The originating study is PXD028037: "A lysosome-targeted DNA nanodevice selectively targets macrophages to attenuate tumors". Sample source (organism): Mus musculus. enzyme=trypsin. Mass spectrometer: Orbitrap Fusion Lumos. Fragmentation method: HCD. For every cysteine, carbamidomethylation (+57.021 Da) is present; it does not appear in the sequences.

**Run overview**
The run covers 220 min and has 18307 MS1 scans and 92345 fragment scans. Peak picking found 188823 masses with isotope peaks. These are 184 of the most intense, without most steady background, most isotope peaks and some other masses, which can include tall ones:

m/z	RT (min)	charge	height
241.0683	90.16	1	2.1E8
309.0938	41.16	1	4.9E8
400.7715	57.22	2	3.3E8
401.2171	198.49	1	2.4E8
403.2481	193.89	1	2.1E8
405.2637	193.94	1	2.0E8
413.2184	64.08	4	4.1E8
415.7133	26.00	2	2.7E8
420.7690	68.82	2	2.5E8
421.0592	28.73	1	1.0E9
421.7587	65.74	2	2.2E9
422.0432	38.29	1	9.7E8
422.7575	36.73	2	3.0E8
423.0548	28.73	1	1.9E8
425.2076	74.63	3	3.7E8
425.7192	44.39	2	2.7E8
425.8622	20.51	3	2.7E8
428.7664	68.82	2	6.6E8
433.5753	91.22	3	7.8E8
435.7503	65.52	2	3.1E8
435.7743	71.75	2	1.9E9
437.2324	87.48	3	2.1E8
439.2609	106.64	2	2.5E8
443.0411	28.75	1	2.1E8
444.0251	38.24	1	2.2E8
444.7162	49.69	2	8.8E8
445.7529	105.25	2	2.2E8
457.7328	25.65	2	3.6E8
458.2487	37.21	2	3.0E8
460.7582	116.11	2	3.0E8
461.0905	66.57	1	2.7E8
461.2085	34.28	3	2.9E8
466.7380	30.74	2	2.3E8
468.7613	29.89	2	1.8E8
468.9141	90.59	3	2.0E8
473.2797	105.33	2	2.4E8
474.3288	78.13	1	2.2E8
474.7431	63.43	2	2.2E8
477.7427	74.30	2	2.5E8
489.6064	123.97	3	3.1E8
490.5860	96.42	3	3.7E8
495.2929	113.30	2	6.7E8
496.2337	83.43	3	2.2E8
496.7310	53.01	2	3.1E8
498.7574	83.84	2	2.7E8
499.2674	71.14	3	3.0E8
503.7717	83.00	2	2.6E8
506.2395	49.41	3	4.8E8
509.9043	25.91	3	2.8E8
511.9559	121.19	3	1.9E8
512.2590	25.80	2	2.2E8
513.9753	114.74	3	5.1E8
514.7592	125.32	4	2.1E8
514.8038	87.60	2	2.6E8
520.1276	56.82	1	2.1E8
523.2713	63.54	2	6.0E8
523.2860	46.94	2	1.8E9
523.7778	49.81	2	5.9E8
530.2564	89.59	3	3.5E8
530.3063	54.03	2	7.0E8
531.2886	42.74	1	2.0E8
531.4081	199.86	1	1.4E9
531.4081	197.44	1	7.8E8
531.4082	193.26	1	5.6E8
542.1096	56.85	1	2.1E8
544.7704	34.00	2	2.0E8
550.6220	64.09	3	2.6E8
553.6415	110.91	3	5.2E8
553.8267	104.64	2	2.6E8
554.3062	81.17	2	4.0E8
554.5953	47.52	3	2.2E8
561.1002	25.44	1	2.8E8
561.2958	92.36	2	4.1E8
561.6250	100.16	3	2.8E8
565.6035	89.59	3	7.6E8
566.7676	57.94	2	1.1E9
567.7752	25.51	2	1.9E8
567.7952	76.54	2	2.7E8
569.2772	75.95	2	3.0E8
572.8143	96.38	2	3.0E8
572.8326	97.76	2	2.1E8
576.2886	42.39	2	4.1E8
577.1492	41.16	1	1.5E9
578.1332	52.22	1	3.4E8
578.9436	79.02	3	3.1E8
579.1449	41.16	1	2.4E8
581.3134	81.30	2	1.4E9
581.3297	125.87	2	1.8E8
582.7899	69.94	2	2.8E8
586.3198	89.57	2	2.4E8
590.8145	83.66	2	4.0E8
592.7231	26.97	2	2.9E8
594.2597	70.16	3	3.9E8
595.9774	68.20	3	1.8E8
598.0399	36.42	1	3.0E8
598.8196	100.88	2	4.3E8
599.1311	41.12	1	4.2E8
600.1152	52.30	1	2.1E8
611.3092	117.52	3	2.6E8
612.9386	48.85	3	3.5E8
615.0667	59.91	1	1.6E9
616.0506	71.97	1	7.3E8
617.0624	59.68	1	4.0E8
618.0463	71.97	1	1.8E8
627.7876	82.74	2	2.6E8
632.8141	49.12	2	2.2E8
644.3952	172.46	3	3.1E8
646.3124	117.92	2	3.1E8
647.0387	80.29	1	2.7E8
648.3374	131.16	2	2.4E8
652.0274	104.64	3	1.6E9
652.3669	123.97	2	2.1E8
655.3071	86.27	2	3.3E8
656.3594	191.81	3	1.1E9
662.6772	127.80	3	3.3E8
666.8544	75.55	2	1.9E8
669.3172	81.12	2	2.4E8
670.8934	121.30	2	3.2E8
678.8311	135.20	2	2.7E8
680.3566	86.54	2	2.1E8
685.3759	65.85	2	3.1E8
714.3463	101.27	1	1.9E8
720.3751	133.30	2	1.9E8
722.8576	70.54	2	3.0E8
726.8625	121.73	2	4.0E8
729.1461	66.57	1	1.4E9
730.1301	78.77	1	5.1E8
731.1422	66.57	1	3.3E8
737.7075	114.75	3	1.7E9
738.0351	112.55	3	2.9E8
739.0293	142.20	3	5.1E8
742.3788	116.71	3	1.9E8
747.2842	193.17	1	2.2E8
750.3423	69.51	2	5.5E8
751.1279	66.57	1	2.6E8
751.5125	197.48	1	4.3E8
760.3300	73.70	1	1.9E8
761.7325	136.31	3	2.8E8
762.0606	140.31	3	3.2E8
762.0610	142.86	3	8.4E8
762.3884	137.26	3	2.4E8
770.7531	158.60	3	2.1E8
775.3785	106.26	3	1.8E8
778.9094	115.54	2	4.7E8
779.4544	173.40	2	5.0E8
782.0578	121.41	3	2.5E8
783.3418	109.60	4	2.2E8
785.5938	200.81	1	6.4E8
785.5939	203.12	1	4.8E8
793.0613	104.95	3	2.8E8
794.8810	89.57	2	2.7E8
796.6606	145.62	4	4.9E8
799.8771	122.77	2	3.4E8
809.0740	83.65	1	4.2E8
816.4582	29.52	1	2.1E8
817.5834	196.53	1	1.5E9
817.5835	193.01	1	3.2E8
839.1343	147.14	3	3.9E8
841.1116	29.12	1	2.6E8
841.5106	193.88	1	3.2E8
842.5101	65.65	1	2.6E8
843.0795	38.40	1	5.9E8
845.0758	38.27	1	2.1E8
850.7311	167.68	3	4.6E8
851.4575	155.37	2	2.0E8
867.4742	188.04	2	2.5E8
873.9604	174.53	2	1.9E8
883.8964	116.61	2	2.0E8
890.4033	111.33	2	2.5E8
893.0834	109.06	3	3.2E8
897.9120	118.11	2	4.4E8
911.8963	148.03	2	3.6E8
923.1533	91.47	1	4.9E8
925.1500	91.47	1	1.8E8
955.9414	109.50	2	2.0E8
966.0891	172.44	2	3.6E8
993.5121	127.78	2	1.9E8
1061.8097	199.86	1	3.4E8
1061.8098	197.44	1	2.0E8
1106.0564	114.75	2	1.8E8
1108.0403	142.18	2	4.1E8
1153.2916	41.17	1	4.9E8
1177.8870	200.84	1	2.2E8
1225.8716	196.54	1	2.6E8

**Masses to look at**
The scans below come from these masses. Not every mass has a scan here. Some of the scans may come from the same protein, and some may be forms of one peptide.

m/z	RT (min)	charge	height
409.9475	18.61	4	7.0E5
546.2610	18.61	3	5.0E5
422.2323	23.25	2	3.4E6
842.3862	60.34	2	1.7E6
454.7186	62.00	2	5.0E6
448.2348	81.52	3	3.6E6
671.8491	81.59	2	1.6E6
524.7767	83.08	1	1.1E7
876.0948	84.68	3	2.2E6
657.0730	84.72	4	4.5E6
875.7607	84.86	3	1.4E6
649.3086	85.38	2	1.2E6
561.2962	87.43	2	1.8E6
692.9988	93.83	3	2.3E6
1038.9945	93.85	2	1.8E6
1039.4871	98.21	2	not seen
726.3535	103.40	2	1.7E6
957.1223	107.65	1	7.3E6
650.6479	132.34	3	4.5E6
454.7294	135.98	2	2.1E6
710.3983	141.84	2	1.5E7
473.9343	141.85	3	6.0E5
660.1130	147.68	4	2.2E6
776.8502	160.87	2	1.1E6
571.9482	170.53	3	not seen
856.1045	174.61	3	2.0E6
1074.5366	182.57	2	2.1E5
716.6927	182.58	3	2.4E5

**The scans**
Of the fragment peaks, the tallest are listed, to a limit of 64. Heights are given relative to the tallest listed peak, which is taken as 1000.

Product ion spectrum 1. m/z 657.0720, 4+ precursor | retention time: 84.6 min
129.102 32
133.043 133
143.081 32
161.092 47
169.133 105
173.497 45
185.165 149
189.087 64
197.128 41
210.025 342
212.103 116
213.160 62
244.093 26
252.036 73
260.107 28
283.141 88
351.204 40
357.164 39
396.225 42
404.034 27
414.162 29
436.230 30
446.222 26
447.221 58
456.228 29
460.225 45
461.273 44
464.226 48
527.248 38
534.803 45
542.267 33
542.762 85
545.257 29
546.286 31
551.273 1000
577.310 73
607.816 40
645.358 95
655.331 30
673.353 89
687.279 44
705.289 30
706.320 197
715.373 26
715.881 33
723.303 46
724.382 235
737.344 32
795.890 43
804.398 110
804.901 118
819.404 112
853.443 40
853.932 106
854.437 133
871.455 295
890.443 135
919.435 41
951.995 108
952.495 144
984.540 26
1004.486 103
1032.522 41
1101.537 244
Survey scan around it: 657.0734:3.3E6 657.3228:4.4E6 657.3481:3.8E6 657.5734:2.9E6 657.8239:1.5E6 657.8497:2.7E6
First choice: STSSSLCPVVCPTAGHIPTPDKEGK
Match confidence: 90%
Protein: Guanine nucleotide exchange factor for Rab-3A (Rab3il1, Q8VDV3)
Ion assignments:
- 871.46: y8
- 724.38: y14²⁺
- 952.50: y18²⁺ isotope
- 854.44: y16²⁺ isotope
- 133.04: immonium C(cam)
- 804.90: y15²⁺ isotope
- 804.40: y15²⁺
- 952.00: y18²⁺
- 853.93: y16²⁺
- 673.35: y6
- 577.31: int PTAGHI
- 189.09: b2
- 464.23: int PTAGH
- 161.09: a2
- 723.30: b7
- 461.27: y4
- 795.89: y15-NH3²⁺
- 853.44: y8-H2O
- 527.25: int PDKEG
- 715.88: y14-H2O²⁺ isotope
- 129.10: y1-H2O
- 436.23: y8²⁺
- 705.29: b7-H2O
- 456.23: int CPVV
- 545.26: b6-H2O
- 715.37: y14-H2O²⁺
- 984.54: y9

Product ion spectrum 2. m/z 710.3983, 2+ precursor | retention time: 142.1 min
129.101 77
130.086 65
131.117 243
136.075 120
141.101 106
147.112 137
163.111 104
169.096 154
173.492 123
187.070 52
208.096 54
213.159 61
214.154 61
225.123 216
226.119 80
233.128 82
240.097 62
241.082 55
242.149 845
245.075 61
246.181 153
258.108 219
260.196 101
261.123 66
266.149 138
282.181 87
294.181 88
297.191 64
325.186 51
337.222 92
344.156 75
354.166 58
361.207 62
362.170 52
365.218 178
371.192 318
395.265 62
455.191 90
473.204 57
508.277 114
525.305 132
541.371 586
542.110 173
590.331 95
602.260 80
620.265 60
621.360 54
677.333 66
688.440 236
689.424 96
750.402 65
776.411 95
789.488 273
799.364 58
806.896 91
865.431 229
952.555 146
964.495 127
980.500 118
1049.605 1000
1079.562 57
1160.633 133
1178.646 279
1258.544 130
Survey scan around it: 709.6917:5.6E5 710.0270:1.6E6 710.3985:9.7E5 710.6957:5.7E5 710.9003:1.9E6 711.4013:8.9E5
First choice: IQEPYTFPAILK
Match confidence: 99%
Protein: N-acetylglucosamine-6-sulfatase (Gns, Q8BFR4)
Ion assignments:
- 1049.61: y9
- 242.15: b2
- 541.37: y5
- 371.19: b3
- 1178.65: y10
- 789.49: y7
- 688.44: y6
- 258.11: int QE
- 225.12: b2-NH3
- 952.56: y8
- 147.11: y1
- 1160.63: y10-H2O
- 525.31: y9²⁺
- 136.08: immonium Y
- 260.20: y2
- 282.18: int PAI
- 233.13: int PY-CO
- 129.10: y1-H2O
- 261.12: int PY
- 677.33: int PYTFPA
- 130.09: y1-NH3
- 395.27: int PAIL
- 240.10: int QE-H2O
- 214.15: a2
- 354.17: b3-NH3
- 362.17: int PYT
Another precursor seems to contribute: APPVPGAVSGGSGEVDELFDVK/3 at m/z 709.69, with b2 169.10, y2 246.18, b3 266.15, y3 361.21, b4 365.22, y4 508.28, b7 590.33, y5 621.36, y6 750.40, y7 865.43, y8 964.50

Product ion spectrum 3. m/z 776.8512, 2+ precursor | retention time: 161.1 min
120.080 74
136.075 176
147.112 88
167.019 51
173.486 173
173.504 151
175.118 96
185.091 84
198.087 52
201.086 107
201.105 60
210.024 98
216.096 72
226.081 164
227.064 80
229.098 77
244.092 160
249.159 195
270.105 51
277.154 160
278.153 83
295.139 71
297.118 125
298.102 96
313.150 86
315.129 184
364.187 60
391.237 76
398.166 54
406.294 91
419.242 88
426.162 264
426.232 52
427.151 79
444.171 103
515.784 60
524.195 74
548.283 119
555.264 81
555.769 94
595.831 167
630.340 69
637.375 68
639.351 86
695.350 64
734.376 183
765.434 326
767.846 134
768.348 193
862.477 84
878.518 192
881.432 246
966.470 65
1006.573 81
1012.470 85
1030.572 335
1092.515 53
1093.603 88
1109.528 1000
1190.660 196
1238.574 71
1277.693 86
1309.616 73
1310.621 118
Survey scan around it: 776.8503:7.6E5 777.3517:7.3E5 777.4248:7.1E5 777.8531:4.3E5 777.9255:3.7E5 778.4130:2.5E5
First choice: QDAEPMFWEIMR
Match confidence: 98%
Protein: Guanine nucleotide exchange factor for Rab-3A (Rab3il1, Q8VDV3)
Ion assignments:
- 1109.53: y8
- 426.16: b4-H2O
- 881.43: y6
- 768.35: parent-H2O²⁺ isotope
- 315.13: b3
- 226.08: b2-H2O
- 244.09: b2
- 767.85: parent-H2O²⁺
- 297.12: b3-H2O
- 548.28: y4
- 1310.62: y10 isotope
- 201.09: int AE
- 444.17: b4
- 298.10: b3-NH3
- 175.12: y1
- 555.77: y8²⁺ isotope
- 419.24: y3
- 1012.47: y7
- 555.26: y8²⁺
- 227.06: b2-NH3
- 229.10: int PM
- 120.08: immonium F
- 524.20: b5-NH3
- 1309.62: y10
- 216.10: a2
- 1238.57: y9
- 201.11: int PM-CO
Another precursor seems to contribute: LYSPSQIGAFVLMK/2 at m/z 777.42, with y1 147.11, b2 277.15, y2 278.15, b3 364.19, y3 391.24, y5 637.38, y7 765.43, y8 878.52, y9 1006.57, y10 1093.60, y11 1190.66, y12 1277.69

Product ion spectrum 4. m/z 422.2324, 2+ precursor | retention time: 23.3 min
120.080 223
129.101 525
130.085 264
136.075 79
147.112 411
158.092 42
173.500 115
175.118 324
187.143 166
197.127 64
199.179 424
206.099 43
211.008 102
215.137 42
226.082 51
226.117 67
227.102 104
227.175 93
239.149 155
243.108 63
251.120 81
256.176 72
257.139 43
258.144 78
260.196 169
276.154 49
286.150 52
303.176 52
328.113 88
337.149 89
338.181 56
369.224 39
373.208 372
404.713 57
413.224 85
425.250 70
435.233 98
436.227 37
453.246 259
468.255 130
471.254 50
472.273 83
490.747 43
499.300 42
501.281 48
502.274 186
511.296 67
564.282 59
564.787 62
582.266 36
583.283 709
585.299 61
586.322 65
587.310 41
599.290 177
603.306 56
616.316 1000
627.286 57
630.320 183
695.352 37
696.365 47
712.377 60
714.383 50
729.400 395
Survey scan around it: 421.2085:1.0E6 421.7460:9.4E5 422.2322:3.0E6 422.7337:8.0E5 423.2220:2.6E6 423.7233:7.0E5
First choice: KENVPEK
Match confidence: 95%
Protein: N-myc-interactor (Nmi, O35309)
Ion assignments:
- 129.10: y1-H2O
- 147.11: y1
- 373.21: y3
- 130.09: y1-NH3
- 453.25: b4-H2O
- 413.22: parent-H2O²⁺
- 472.27: y4
- 258.14: b2
- 586.32: y5
- 471.25: b4
- 276.15: y2

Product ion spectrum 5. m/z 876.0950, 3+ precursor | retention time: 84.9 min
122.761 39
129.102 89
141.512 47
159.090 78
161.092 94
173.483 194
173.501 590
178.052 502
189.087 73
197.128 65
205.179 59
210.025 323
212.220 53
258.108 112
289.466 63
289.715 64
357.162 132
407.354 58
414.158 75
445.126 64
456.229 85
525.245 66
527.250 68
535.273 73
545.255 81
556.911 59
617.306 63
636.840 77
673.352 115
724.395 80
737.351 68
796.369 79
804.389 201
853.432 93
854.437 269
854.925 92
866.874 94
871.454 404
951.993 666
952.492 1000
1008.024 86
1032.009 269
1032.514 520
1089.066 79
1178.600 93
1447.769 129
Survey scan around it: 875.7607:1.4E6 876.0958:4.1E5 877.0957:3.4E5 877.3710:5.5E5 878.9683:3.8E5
First choice: STSSSLCPVVCPTAGHIPTPDKEGK isolated at M+1
Match confidence: 90%
Protein: Guanine nucleotide exchange factor for Rab-3A (Rab3il1, Q8VDV3)
Ion assignments:
- 952.49: y18²⁺ isotope
- 951.99: y18²⁺
- 1032.51: y19²⁺ isotope
- 871.45: y8
- 1032.01: y19²⁺
- 854.44: y8-NH3
- 804.39: y15²⁺
- 357.16: int CPV
- 1447.77: y14
- 673.35: y6
- 258.11: b3-H2O
- 161.09: a2
- 853.43: y8-H2O
- 1178.60: y11
- 129.10: y1-H2O
- 456.23: int CPVV
- 545.26: b6-H2O
- 724.40: y14²⁺
- 189.09: b2
- 527.25: int PDKEG

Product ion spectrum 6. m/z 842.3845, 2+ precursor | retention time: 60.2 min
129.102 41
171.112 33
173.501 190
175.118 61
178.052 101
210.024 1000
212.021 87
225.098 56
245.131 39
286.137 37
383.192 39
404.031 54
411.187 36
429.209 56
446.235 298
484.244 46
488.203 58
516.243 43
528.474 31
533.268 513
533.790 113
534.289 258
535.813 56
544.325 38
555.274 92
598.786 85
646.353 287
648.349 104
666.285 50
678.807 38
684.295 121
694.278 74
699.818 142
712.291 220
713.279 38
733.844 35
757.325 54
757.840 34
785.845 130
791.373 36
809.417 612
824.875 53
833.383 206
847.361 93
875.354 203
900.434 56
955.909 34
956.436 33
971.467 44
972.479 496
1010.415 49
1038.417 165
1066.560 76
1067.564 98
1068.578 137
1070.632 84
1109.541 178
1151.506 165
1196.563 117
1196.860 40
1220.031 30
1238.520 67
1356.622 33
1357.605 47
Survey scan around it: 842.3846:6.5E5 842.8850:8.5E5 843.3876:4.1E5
First choice: LGDSDSHYYISPSSR
Match confidence: 99%
Protein: Guanine nucleotide exchange factor for Rab-3A (Rab3il1, Q8VDV3)
Ion assignments:
- 809.42: y7
- 533.27: y5
- 972.48: y8
- 446.24: y4
- 646.35: y6
- 712.29: b7
- 833.38: parent-H2O²⁺
- 875.35: b8
- 1109.54: y9
- 1151.51: b10
- 1038.42: b9
- 699.82: y12²⁺
- 785.85: y14²⁺
- 684.30: a7
- 1196.56: y10
- 847.36: a8
- 555.27: y9²⁺
- 598.79: y10²⁺
- 694.28: b7-H2O
- 1238.52: b11
- 175.12: y1
- 488.20: b5
- 429.21: y4-NH3
- 225.10: int SH
- 757.33: y13²⁺
- 1010.42: a9
- 516.24: y5-NH3
- 286.14: b3
- 171.11: b2

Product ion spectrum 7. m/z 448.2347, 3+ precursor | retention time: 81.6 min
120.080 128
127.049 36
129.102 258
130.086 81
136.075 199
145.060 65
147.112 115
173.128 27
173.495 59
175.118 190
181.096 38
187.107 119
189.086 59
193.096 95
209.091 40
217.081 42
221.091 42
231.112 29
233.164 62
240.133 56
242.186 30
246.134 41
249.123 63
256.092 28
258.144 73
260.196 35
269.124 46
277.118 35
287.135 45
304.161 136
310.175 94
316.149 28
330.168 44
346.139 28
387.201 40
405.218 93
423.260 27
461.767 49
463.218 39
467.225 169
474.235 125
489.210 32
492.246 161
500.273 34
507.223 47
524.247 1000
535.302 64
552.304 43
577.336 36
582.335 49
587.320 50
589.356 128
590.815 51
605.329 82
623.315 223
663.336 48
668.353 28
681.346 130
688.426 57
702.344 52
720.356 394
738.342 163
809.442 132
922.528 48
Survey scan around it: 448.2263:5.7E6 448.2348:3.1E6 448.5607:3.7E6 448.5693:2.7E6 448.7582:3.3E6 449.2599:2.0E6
First choice: GSEFLKEELYK
Match confidence: 99%
Protein: Guanine nucleotide exchange factor for Rab-3A (Rab3il1, Q8VDV3)
Ion assignments:
- 129.10: y1-H2O
- 136.08: immonium Y
- 809.44: y6
- 681.35: y5
- 120.08: immonium F
- 147.11: y1
- 310.18: y2
- 405.22: y6²⁺
- 130.09: y1-NH3
- 145.06: b2
- 535.30: y8²⁺
- 590.82: y9-H2O²⁺
- 461.77: y7²⁺
- 663.34: y5-H2O
- 922.53: y7
- 552.30: y4
- 387.20: b7-H2O²⁺
- 127.05: b2-H2O
- 500.27: int LKEE
- 256.09: b3-H2O
- 423.26: y3
Another precursor seems to contribute: KEFSIDVGYER/3 at m/z 448.23, with y1 175.12, b2 258.14, y2 304.16, y3 467.23, b4 492.25, y4 524.25, b5 605.33, y5 623.32, b6 720.36, y6 738.34

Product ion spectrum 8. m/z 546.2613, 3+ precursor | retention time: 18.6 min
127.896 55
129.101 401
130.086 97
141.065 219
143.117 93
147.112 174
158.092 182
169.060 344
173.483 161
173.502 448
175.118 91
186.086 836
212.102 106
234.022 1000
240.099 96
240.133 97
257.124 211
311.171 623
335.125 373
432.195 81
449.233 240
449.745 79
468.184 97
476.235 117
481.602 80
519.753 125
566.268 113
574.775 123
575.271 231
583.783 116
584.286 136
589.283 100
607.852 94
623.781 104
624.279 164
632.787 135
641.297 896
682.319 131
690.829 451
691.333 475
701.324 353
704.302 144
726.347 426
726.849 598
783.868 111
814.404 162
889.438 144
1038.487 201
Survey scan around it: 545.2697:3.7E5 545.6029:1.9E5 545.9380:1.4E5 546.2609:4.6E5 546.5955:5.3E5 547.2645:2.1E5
First choice: ANAVDQSHLHDSSQK
Match confidence: 99%
Protein: Phosphoinositide 3-kinase regulatory subunit 4 (Pik3r4, Q8VD65)
Ion assignments:
- 641.30: y11²⁺
- 186.09: b2
- 726.85: y13²⁺ isotope
- 691.33: y12²⁺ isotope
- 690.83: y12²⁺
- 726.35: y13²⁺
- 129.10: y1-H2O
- 701.32: y6
- 169.06: b2-NH3
- 449.23: y4
- 575.27: y10-NH3²⁺
- 257.12: b3
- 1038.49: y9
- 158.09: a2
- 147.11: y1
- 814.40: y7
- 584.29: y10²⁺ isotope
- 632.79: y11-NH3²⁺
- 682.32: y12-NH3²⁺
- 519.75: y9²⁺
- 574.78: y10-H2O²⁺
- 476.24: y8²⁺
- 583.78: y10²⁺
- 130.09: y1-NH3
- 468.18: int DQSH
- 240.10: b3-NH3

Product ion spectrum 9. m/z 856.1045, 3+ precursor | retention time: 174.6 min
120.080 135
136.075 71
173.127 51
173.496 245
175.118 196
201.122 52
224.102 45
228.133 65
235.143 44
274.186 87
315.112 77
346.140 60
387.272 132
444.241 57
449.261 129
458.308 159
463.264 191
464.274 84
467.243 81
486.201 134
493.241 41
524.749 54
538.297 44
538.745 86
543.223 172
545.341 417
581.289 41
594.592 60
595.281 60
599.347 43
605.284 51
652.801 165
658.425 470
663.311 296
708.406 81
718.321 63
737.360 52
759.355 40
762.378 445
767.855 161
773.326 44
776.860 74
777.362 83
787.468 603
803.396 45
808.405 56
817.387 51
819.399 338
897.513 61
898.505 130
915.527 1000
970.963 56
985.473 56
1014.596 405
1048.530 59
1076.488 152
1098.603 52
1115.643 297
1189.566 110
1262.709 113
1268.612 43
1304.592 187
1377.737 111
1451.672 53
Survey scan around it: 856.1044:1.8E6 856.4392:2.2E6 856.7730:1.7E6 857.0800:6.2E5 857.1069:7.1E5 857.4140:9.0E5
First choice: VYREDVGPCLDFTVQELSALVR
Match confidence: 99%
Protein: Guanine nucleotide exchange factor for Rab-3A (Rab3il1, Q8VDV3)
Ion assignments:
- 915.53: y8
- 787.47: y7
- 658.43: y6
- 762.38: b6
- 545.34: y5
- 1014.60: y9
- 819.40: b7
- 1115.64: y10
- 663.31: b5
- 175.12: y1
- 1304.59: b11
- 652.80: b11²⁺
- 767.86: b13-H2O²⁺
- 458.31: y4
- 1076.49: b9
- 120.08: immonium F
- 486.20: int PCLD
- 387.27: y3
- 898.51: y8-NH3
- 449.26: y8-H2O²⁺
- 1262.71: y11
- 1377.74: y12
- 1189.57: b10
- 274.19: y2
- 538.75: b9²⁺
- 777.36: b13²⁺ isotope
- 315.11: int GPC
- 776.86: b13²⁺
- 136.08: immonium Y
- 228.13: int VQ
- 897.51: y8-H2O
- 1451.67: b12
- 201.12: int TV
- 817.39: b14-H2O²⁺
- 173.13: int TV-CO
- 235.14: a2

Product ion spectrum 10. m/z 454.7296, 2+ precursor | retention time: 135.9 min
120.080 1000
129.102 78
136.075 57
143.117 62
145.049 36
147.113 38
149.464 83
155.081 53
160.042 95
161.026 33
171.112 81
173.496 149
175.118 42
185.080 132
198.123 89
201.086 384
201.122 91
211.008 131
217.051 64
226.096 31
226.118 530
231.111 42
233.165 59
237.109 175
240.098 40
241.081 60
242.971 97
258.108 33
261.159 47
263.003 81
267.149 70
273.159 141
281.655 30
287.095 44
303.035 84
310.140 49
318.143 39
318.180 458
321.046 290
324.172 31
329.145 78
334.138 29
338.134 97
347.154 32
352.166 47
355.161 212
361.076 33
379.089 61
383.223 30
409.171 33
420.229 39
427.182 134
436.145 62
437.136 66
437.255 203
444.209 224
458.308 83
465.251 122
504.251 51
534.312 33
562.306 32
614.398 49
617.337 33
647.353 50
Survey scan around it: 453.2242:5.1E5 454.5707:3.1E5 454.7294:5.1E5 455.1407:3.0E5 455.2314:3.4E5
First choice: LGFFPQEA
Match confidence: 90%
Protein: Guanine nucleotide exchange factor for Rab-3A (Rab3il1, Q8VDV3)
Ion assignments:
- 120.08: immonium F
- 318.18: b3
- 201.09: y2-H2O
- 444.21: y4
- 355.16: int PQE
- 437.26: a4
- 427.18: y4-NH3
- 465.25: b4
- 171.11: b2
- 329.15: y3-H2O
- 143.12: a2
- 352.17: int GFF
- 562.31: b5
- 347.15: y3

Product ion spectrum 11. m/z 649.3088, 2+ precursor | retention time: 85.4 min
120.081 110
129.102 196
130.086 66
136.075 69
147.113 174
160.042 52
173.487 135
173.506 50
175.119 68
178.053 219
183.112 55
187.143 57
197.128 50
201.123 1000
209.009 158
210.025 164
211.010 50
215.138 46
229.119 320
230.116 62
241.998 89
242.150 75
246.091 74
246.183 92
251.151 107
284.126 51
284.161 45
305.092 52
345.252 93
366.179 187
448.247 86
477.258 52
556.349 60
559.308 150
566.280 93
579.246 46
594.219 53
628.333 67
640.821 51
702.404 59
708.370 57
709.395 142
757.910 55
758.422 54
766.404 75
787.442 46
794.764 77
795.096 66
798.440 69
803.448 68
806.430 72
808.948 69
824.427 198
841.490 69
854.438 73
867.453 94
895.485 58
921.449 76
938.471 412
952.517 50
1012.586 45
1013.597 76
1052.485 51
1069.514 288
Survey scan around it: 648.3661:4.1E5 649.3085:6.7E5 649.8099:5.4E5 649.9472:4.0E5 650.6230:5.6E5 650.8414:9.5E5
First choice: DIMNDSNYVVK
Match confidence: 99%
Protein: Macrophage colony-stimulating factor 1 receptor (Csf1r, P09581)
Ion assignments:
- 201.12: a2
- 938.47: y8
- 229.12: b2
- 1069.51: y9
- 824.43: y7
- 129.10: y1-H2O
- 147.11: y1
- 709.40: y6
- 345.25: y3
- 246.18: y2
- 921.45: y8-NH3
- 246.09: int MN
- 136.08: immonium Y
- 130.09: y1-NH3
- 1052.49: y9-NH3

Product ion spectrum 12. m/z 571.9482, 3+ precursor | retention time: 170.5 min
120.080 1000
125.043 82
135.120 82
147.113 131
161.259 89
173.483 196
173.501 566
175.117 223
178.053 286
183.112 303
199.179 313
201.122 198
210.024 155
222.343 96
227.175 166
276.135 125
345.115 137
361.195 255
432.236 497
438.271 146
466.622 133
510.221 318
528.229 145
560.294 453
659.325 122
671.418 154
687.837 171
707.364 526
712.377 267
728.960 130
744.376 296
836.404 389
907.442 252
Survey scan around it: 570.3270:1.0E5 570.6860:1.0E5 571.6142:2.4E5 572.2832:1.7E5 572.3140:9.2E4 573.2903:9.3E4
First choice: EVDTTLFAEFQAWR isolated at M+1
Match confidence: 99%
Protein: Guanine nucleotide exchange factor for Rab-3A (Rab3il1, Q8VDV3)
Ion assignments:
- 120.08: immonium F
- 707.36: y5
- 432.24: y3
- 560.29: y4
- 836.40: y6
- 361.20: y2
- 907.44: y7
- 175.12: y1
- 201.12: a2
- 528.23: b5-H2O
- 276.14: int FQ
- 659.33: b6

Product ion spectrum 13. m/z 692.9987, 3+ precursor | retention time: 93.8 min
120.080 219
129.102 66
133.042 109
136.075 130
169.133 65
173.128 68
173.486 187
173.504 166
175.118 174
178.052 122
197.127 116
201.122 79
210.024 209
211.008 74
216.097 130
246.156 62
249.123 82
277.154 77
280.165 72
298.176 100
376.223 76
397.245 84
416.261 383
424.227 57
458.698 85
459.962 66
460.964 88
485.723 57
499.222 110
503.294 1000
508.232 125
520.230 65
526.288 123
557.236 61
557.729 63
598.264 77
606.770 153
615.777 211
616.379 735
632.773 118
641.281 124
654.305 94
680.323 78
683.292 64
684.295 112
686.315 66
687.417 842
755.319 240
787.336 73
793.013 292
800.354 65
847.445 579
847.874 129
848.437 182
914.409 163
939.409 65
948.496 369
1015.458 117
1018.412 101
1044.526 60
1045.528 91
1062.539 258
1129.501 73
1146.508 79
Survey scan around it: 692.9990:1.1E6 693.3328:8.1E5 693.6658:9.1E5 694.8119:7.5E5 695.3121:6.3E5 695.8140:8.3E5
First choice: VPTVECNNTNTCALSGLAR
Match confidence: 99%
Protein: Guanine nucleotide exchange factor for Rab-3A (Rab3il1, Q8VDV3)
Ion assignments:
- 503.29: y5
- 687.42: y7
- 616.38: y6
- 847.45: y8
- 416.26: y4
- 948.50: y9
- 1062.54: y10
- 175.12: y1
- 914.41: b8
- 216.10: int NT
- 526.29: b5
- 1015.46: b9
- 197.13: b2
- 133.04: immonium C(cam)
- 298.18: b3
- 397.25: b4
- 201.12: int TV
- 1129.50: b10
- 280.17: b3-H2O
- 173.13: int TV-CO
- 686.32: b6
- 169.13: a2
- 800.35: b7
- 246.16: y2
- 1044.53: y10-H2O
- 424.23: y8²⁺

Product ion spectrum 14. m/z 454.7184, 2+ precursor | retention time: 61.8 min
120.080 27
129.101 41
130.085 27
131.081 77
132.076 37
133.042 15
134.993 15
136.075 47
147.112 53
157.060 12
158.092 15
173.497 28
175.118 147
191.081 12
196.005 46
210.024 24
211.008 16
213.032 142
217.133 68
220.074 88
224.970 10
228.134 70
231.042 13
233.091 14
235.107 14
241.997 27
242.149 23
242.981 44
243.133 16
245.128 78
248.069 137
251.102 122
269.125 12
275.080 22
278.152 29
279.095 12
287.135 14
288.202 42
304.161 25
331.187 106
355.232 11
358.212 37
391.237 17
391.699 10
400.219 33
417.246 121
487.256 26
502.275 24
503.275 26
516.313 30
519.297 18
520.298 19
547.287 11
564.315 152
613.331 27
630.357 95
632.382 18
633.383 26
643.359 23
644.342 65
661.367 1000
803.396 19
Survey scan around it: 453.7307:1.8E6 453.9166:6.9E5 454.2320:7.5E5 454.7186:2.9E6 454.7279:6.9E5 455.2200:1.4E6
First choice: SCPFLER
Match confidence: 99%
Protein: Guanine nucleotide exchange factor for Rab-3A (Rab3il1, Q8VDV3)
Ion assignments:
- 661.37: y5
- 564.32: y4
- 175.12: y1
- 248.07: b2
- 417.25: y3
- 331.19: y5²⁺
- 220.07: a2
- 245.13: int PF
- 217.13: int PF-CO
- 644.34: y5-NH3
- 358.21: int PFL
- 400.22: y3-NH3
- 120.08: immonium F
- 487.26: int PFLE
- 304.16: y2
- 643.36: y5-H2O
- 243.13: int LE
- 133.04: immonium C(cam)
- 158.09: y1-NH3
- 287.14: y2-NH3
- 547.29: y4-NH3

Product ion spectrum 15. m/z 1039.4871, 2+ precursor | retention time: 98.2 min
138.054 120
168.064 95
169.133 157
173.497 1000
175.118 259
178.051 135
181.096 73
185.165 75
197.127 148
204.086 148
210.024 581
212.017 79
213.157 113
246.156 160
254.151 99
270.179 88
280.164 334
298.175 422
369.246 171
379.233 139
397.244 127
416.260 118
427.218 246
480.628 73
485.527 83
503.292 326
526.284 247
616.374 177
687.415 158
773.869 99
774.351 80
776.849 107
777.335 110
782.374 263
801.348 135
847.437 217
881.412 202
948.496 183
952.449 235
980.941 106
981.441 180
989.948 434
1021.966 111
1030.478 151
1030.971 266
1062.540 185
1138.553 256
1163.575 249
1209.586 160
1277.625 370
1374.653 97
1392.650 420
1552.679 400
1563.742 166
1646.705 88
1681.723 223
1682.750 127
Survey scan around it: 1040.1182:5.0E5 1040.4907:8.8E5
Compared with scan 13, this peptide measures about 0.99 Da heavier. The peaks in common include scan 13's y2, y4, y5, y6, y7, y8, y9 and y10. Shifted by that mass: that scan's b7 to 801.35.
First choice: VPTVECN(deam)NTNTCALSGLAR
Match confidence: 98%
Protein: Guanine nucleotide exchange factor for Rab-3A (Rab3il1, Q8VDV3)
Ion assignments:
- 989.95: y18²⁺
- 298.18: b3
- 1392.65: y13
- 1552.68: y14
- 1277.63: y12
- 280.16: b3-H2O
- 503.29: y5
- 1030.97: parent-NH3²⁺
- 175.12: y1
- 1163.58: y11
- 526.28: b5
- 427.22: int PTVE
- 1681.72: y15
- 847.44: y8
- 1062.54: y10
- 948.50: y9
- 981.44: y18-NH3²⁺
- 616.37: y6
- 369.25: a4
- 246.16: y2
- 687.42: y7
- 169.13: a2
- 1030.48: parent-H2O²⁺
- 197.13: b2
- 379.23: b4-H2O
- 801.35: b7
- 397.24: b4
- 416.26: y4
- 776.85: y14²⁺
- 980.94: y18-H2O²⁺
- 1374.65: y13-H2O
- 270.18: a3

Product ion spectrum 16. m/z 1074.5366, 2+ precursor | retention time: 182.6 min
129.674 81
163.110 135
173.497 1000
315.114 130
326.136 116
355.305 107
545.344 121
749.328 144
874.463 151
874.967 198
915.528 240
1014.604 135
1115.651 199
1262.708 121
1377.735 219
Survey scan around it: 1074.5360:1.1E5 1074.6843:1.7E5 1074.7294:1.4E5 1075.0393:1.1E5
Relative to scan 9, the neutral mass is about 418.23 Da lighter. Shared peaks include scan 9's y5, y8, y9, y10, y11 and y12.
First choice: EDVGPCLDFTVQELSALVR
Match confidence: 90%
Protein: Guanine nucleotide exchange factor for Rab-3A (Rab3il1, Q8VDV3)
Ion assignments:
- 915.53: y8
- 1377.74: y12
- 1115.65: y10
- 874.97: y15²⁺ isotope
- 874.46: y15²⁺
- 1014.60: y9
- 315.11: int GPC
- 545.34: y5
- 1262.71: y11
- 326.14: b3-H2O

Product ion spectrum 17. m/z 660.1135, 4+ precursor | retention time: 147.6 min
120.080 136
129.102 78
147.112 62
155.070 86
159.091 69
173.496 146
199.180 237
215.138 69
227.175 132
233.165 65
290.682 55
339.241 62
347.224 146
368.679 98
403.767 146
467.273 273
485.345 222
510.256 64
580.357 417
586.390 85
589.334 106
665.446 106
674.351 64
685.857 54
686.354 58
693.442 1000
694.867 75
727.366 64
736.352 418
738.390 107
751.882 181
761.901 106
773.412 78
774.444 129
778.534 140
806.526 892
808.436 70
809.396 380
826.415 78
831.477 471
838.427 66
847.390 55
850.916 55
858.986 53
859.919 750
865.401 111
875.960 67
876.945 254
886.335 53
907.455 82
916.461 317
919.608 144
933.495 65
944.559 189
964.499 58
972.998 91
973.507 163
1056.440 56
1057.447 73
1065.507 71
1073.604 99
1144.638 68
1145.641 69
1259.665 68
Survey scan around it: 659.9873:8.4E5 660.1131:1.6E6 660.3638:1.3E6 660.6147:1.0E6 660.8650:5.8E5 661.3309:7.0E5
First choice: RPNVLLLLTDDQDAELGGMTPLKK
Match confidence: 99%
Protein: N-acetylglucosamine-6-sulfatase (Gns, Q8BFR4)
Ion assignments:
- 693.44: b6
- 806.53: b7
- 859.92: y16²⁺
- 831.48: y8
- 580.36: b5
- 809.40: y15²⁺
- 916.46: y17²⁺
- 467.27: b4
- 199.18: int LL-CO
- 485.35: y4
- 944.56: y9
- 751.88: y14²⁺
- 973.51: y18²⁺ isotope
- 347.22: b6²⁺
- 403.77: b7²⁺
- 919.61: b8
- 778.53: a7
- 227.18: int LL
- 738.39: b13-H2O²⁺
- 665.45: a6
- 1073.60: y10
- 973.00: y18²⁺
- 586.39: y5
- 907.46: y17-H2O²⁺
- 129.10: y1-H2O
- 1145.64: y11 isotope
- 215.14: int LT
- 1144.64: y11
- 1259.67: y12
- 339.24: int PLK
- 147.11: y1
- 686.35: y13-NH3²⁺ isotope
- 964.50: y18-NH3²⁺
- 850.92: y16-H2O²⁺
- 290.68: b5²⁺
- 685.86: y13-NH3²⁺
Another precursor seems to contribute: GAQVEEIWSLEPESFEK/3 at m/z 659.99, with y4 510.26, b7 727.37, y6 736.35, y9 1065.51

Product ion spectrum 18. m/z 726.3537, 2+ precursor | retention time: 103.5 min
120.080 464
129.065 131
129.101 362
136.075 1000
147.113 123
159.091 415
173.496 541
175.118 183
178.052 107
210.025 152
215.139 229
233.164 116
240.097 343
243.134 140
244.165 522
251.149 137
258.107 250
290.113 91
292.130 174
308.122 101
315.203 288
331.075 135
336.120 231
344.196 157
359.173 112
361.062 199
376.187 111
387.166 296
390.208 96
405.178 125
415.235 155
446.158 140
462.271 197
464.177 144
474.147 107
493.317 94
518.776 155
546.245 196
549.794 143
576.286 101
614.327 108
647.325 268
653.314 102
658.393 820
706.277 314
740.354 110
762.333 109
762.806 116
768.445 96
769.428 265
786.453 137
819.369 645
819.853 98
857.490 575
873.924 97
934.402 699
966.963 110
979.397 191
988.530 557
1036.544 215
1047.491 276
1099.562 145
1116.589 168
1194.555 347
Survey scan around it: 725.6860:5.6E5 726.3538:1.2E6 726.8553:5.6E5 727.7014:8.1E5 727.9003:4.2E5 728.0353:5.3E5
First choice: DGYQMAQPVFAPK
Match confidence: 99%
Protein: Macrophage colony-stimulating factor 1 receptor (Csf1r, P09581)
Ion assignments:
- 136.08: immonium Y
- 658.39: y6
- 857.49: y8
- 988.53: y9
- 244.17: y2
- 120.08: immonium F
- 129.10: y1-H2O
- 315.20: y3
- 769.43: y7-NH3
- 336.12: b3
- 462.27: y4
- 1116.59: y10
- 344.20: int PVF
- 415.24: int PVFA
- 1099.56: y10-NH3
- 464.18: b4
- 786.45: y7
- 147.11: y1
- 308.12: a3

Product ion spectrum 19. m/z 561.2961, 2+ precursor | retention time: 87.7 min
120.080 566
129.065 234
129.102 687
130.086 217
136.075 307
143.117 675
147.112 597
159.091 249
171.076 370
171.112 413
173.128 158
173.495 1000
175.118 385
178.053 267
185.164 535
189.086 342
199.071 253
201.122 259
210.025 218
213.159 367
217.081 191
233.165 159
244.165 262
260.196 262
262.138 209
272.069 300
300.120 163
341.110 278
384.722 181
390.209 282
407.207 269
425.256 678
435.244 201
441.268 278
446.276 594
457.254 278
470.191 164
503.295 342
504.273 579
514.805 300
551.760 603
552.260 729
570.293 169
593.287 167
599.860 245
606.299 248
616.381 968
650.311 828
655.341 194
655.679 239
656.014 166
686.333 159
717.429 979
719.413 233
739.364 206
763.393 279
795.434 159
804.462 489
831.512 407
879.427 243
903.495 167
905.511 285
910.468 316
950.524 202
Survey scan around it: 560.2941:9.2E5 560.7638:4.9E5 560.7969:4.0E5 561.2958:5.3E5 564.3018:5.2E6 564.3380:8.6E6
First choice: ESTSTGIWLK
Match confidence: 99%
Protein: Macrophage colony-stimulating factor 1 receptor (Csf1r, P09581)
Ion assignments:
- 717.43: y6
- 616.38: y5
- 129.10: y1-H2O
- 147.11: y1
- 446.28: y3
- 804.46: y7
- 189.09: a2
- 905.51: y8
- 260.20: y2
- 199.07: b2-H2O
- 159.09: immonium W
- 130.09: y1-NH3
- 217.08: b2
- 300.12: b3-H2O

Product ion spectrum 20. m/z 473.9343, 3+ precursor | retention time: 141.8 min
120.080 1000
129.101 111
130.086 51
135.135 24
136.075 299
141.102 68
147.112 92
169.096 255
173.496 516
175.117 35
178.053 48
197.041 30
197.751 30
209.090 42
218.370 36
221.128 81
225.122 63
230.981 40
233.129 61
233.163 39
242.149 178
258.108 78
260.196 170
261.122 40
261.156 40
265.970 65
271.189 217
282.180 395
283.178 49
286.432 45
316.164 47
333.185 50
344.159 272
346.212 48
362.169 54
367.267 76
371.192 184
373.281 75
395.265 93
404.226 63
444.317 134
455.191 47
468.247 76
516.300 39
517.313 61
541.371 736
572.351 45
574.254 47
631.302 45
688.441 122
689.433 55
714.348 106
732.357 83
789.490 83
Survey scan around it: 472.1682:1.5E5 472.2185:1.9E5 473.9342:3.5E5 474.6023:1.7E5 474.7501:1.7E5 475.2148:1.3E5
Same neutral mass as scan 2, in a different charge state and at about the same time. The peaks in common include that scan's b2, b3, y1, y2, y5, y6 and y7.
First choice: IQEPYTFPAILK
Match confidence: 99%
Protein: N-acetylglucosamine-6-sulfatase (Gns, Q8BFR4)
Ion assignments:
- 120.08: immonium F
- 541.37: y5
- 282.18: int PAI
- 136.08: immonium Y
- 344.16: int PYT-H2O
- 169.10: int PA
- 271.19: y5²⁺
- 371.19: b3
- 242.15: b2
- 260.20: y2
- 444.32: y4
- 688.44: y6
- 129.10: y1-H2O
- 714.35: b6-H2O
- 395.27: int PAIL
- 147.11: y1
- 732.36: b6
- 789.49: y7
- 258.11: int QE
- 468.25: b4
- 373.28: y3
- 141.10: int PA-CO
- 225.12: b2-NH3
- 233.13: int PY-CO
- 362.17: int PYT
- 130.09: y1-NH3
- 316.16: int FPA
- 631.30: b5
- 261.12: int PY
- 516.30: y9-H2O²⁺

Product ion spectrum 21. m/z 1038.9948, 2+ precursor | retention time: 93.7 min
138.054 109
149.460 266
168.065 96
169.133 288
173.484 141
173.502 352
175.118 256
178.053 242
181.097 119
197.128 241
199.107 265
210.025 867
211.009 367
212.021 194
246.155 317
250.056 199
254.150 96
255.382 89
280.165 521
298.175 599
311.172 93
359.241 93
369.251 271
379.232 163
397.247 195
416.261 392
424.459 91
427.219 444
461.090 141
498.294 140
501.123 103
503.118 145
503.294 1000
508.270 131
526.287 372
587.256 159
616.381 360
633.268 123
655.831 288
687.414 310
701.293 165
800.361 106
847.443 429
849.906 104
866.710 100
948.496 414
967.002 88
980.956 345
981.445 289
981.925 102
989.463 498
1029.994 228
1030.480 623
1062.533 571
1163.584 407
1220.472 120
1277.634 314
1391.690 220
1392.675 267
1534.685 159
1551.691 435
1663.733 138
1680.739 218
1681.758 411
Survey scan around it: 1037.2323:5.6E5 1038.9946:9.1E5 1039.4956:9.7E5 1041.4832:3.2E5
The same neutral mass as scan 13, at another charge and at about the same time. Shared peaks include that scan's y2, y4, y5, y6, y7, y8, y9 and y10.
First choice: VPTVECNNTNTCALSGLAR
Match confidence: 99%
Protein: Guanine nucleotide exchange factor for Rab-3A (Rab3il1, Q8VDV3)
Ion assignments:
- 503.29: y5
- 1030.48: parent-NH3²⁺
- 298.18: b3
- 1062.53: y10
- 280.17: b3-H2O
- 989.46: y18²⁺
- 427.22: int PTVE
- 1551.69: y14
- 847.44: y8
- 948.50: y9
- 1163.58: y11
- 416.26: y4
- 526.29: b5
- 616.38: y6
- 980.96: y18-NH3²⁺
- 246.16: y2
- 1277.63: y12
- 687.41: y7
- 169.13: a2
- 369.25: a4
- 199.11: int PT
- 175.12: y1
- 197.13: b2
- 1029.99: parent-H2O²⁺
- 1391.69: y13
- 1680.74: y15
- 397.25: b4
- 701.29: int PTVECN
- 379.23: b4-H2O
- 1534.69: y14-NH3
- 498.29: a5
- 1663.73: y15-NH3
- 508.27: b5-H2O
- 181.10: int PT-H2O
- 800.36: b7
- 359.24: y3

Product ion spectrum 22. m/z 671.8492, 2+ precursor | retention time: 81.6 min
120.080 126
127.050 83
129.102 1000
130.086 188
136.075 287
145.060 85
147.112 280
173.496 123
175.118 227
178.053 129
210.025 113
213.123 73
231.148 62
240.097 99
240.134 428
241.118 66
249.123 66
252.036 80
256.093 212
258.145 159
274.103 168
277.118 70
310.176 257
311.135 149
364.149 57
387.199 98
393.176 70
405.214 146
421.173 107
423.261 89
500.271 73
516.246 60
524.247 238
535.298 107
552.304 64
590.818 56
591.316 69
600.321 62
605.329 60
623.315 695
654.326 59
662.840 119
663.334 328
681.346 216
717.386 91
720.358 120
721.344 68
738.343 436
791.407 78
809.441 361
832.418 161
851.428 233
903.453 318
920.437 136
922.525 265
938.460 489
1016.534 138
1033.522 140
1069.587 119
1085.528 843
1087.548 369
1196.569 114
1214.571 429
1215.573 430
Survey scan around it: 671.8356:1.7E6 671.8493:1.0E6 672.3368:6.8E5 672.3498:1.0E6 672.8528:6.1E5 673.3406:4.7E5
Same neutral mass as scan 7, at another charge and at about the same time. The peaks in common include scan 7's y1, y2, y3, y4, y5, y6, y7 and y8²⁺.
First choice: GSEFLKEELYK
Match confidence: 99%
Protein: Guanine nucleotide exchange factor for Rab-3A (Rab3il1, Q8VDV3)
Ion assignments:
- 129.10: y1-H2O
- 809.44: y6
- 663.33: parent-NH3²⁺
- 136.08: immonium Y
- 147.11: y1
- 922.53: y7
- 310.18: y2
- 681.35: y5
- 256.09: b3-H2O
- 130.09: y1-NH3
- 274.10: b3
- 1033.52: b9
- 920.44: b8
- 120.08: immonium F
- 1069.59: y8
- 662.84: parent-H2O²⁺
- 421.17: b4
- 535.30: y8²⁺
- 387.20: b7-H2O²⁺
- 423.26: y3
- 145.06: b2
- 127.05: b2-H2O
- 500.27: int LKEE
- 393.18: a4
- 591.32: y9-H2O²⁺ isotope
- 552.30: y4
- 516.25: b5-H2O
- 364.15: int SEF
- 590.82: y9-H2O²⁺
Another precursor seems to contribute: KEFSIDVGYER/2 at m/z 671.84, with y1 175.12, b2 258.15, b3 405.21, y4 524.25, b5 605.33, y5 623.32, b6 720.36, y6 738.34, y7 851.43, y8 938.46, y9 1085.53, y10 1214.57

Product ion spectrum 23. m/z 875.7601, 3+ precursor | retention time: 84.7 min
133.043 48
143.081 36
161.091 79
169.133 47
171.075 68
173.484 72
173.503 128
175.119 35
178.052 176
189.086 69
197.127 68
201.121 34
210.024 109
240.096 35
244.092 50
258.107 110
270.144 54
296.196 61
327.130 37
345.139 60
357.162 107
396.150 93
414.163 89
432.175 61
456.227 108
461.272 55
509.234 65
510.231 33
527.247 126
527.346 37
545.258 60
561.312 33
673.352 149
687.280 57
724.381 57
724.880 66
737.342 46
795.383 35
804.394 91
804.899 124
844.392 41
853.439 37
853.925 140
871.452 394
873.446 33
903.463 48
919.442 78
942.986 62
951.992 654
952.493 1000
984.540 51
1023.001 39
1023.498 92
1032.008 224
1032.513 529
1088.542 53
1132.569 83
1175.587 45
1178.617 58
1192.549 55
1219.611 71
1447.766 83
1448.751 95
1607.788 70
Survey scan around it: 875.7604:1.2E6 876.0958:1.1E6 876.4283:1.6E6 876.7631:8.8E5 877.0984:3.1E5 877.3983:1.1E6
Same neutral mass as scan 1, at another charge and at about the same time. Recurring here: scan 1's y4, y6, y8, y9, y14²⁺, y15²⁺, y16²⁺ and y18²⁺.
First choice: STSSSLCPVVCPTAGHIPTPDKEGK
Match confidence: 99%
Protein: Guanine nucleotide exchange factor for Rab-3A (Rab3il1, Q8VDV3)
Ion assignments:
- 952.49: y18²⁺ isotope
- 951.99: y18²⁺
- 1032.51: y19²⁺ isotope
- 871.45: y8
- 1032.01: y19²⁺
- 673.35: y6
- 853.93: y16²⁺
- 527.25: int PDKEG
- 804.90: y15²⁺ isotope
- 258.11: b3-H2O
- 456.23: int CPVV
- 357.16: int CPV
- 1023.50: y19-NH3²⁺
- 804.39: y15²⁺
- 1447.77: y14
- 161.09: a2
- 1607.79: y15
- 189.09: b2
- 171.08: b2-H2O
- 197.13: int PV
- 724.88: y14²⁺ isotope
- 942.99: y18-H2O²⁺
- 432.18: b5-H2O
- 296.20: int PVV
- 345.14: b4-H2O
- 545.26: b6-H2O
- 1178.62: y11
- 724.38: y14²⁺
- 461.27: y4
- 270.14: int PTA
- 1088.54: y20²⁺
- 984.54: y9
- 903.46: y17²⁺
- 133.04: immonium C(cam)
- 169.13: int PV-CO
- 1175.59: y22²⁺
- 1023.00: y19-H2O²⁺
- 853.44: y8-H2O
- 795.38: y15-H2O²⁺
- 201.12: int SL

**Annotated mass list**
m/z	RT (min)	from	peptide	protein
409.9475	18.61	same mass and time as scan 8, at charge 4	ANAVDQSHLHDSSQK	Pik3r4
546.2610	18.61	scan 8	ANAVDQSHLHDSSQK	Pik3r4
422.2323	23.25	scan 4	KENVPEK	Nmi
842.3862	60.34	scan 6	LGDSDSHYYISPSSR	Rab3il1
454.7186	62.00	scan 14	SCPFLER	Rab3il1
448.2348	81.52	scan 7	GSEFLKEELYK	Rab3il1
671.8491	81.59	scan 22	GSEFLKEELYK	Rab3il1
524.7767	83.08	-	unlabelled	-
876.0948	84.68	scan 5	STSSSLCPVVCPTAGHIPTPDKEGK isolated at M+1	Rab3il1
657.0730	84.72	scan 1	STSSSLCPVVCPTAGHIPTPDKEGK	Rab3il1
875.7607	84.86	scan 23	STSSSLCPVVCPTAGHIPTPDKEGK	Rab3il1
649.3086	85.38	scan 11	DIMNDSNYVVK	Csf1r
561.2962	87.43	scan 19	ESTSTGIWLK	Csf1r
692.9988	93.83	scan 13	VPTVECNNTNTCALSGLAR	Rab3il1
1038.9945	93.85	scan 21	VPTVECNNTNTCALSGLAR	Rab3il1
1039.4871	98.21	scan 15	VPTVECN(deam)NTNTCALSGLAR	Rab3il1
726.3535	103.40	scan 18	DGYQMAQPVFAPK	Csf1r
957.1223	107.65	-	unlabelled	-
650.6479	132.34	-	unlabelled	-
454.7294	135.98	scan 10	LGFFPQEA	Rab3il1
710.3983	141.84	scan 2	IQEPYTFPAILK	Gns
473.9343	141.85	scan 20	IQEPYTFPAILK	Gns
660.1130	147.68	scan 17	RPNVLLLLTDDQDAELGGMTPLKK	Gns
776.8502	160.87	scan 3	QDAEPMFWEIMR	Rab3il1
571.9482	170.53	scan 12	EVDTTLFAEFQAWR isolated at M+1	Rab3il1
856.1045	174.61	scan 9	VYREDVGPCLDFTVQELSALVR	Rab3il1
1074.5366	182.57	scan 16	EDVGPCLDFTVQELSALVR	Rab3il1
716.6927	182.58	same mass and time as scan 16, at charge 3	EDVGPCLDFTVQELSALVR	Rab3il1

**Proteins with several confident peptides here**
- Scans 1, 3, 5, 6, 7, 9, 10, 12, 13, 14, 15, 16, 21, 22 and 23: 10 peptides of Guanine nucleotide exchange factor for Rab-3A (Rab3il1, Q8VDV3). These scans cover residues 76-86, 195-233, 241-269, 292-310, 318-332, 355-366 and 376-383 of its 383 residues.
- Scans 2, 17 and 20: 2 peptides of N-acetylglucosamine-6-sulfatase (Gns, Q8BFR4). These scans cover residues 38-61 and 118-129 of its 544 residues.
- Scans 11, 18 and 19: 3 peptides of Macrophage colony-stimulating factor 1 receptor (Csf1r, P09581). These scans cover residues 185-194, 800-810 and 869-881 of its 977 residues.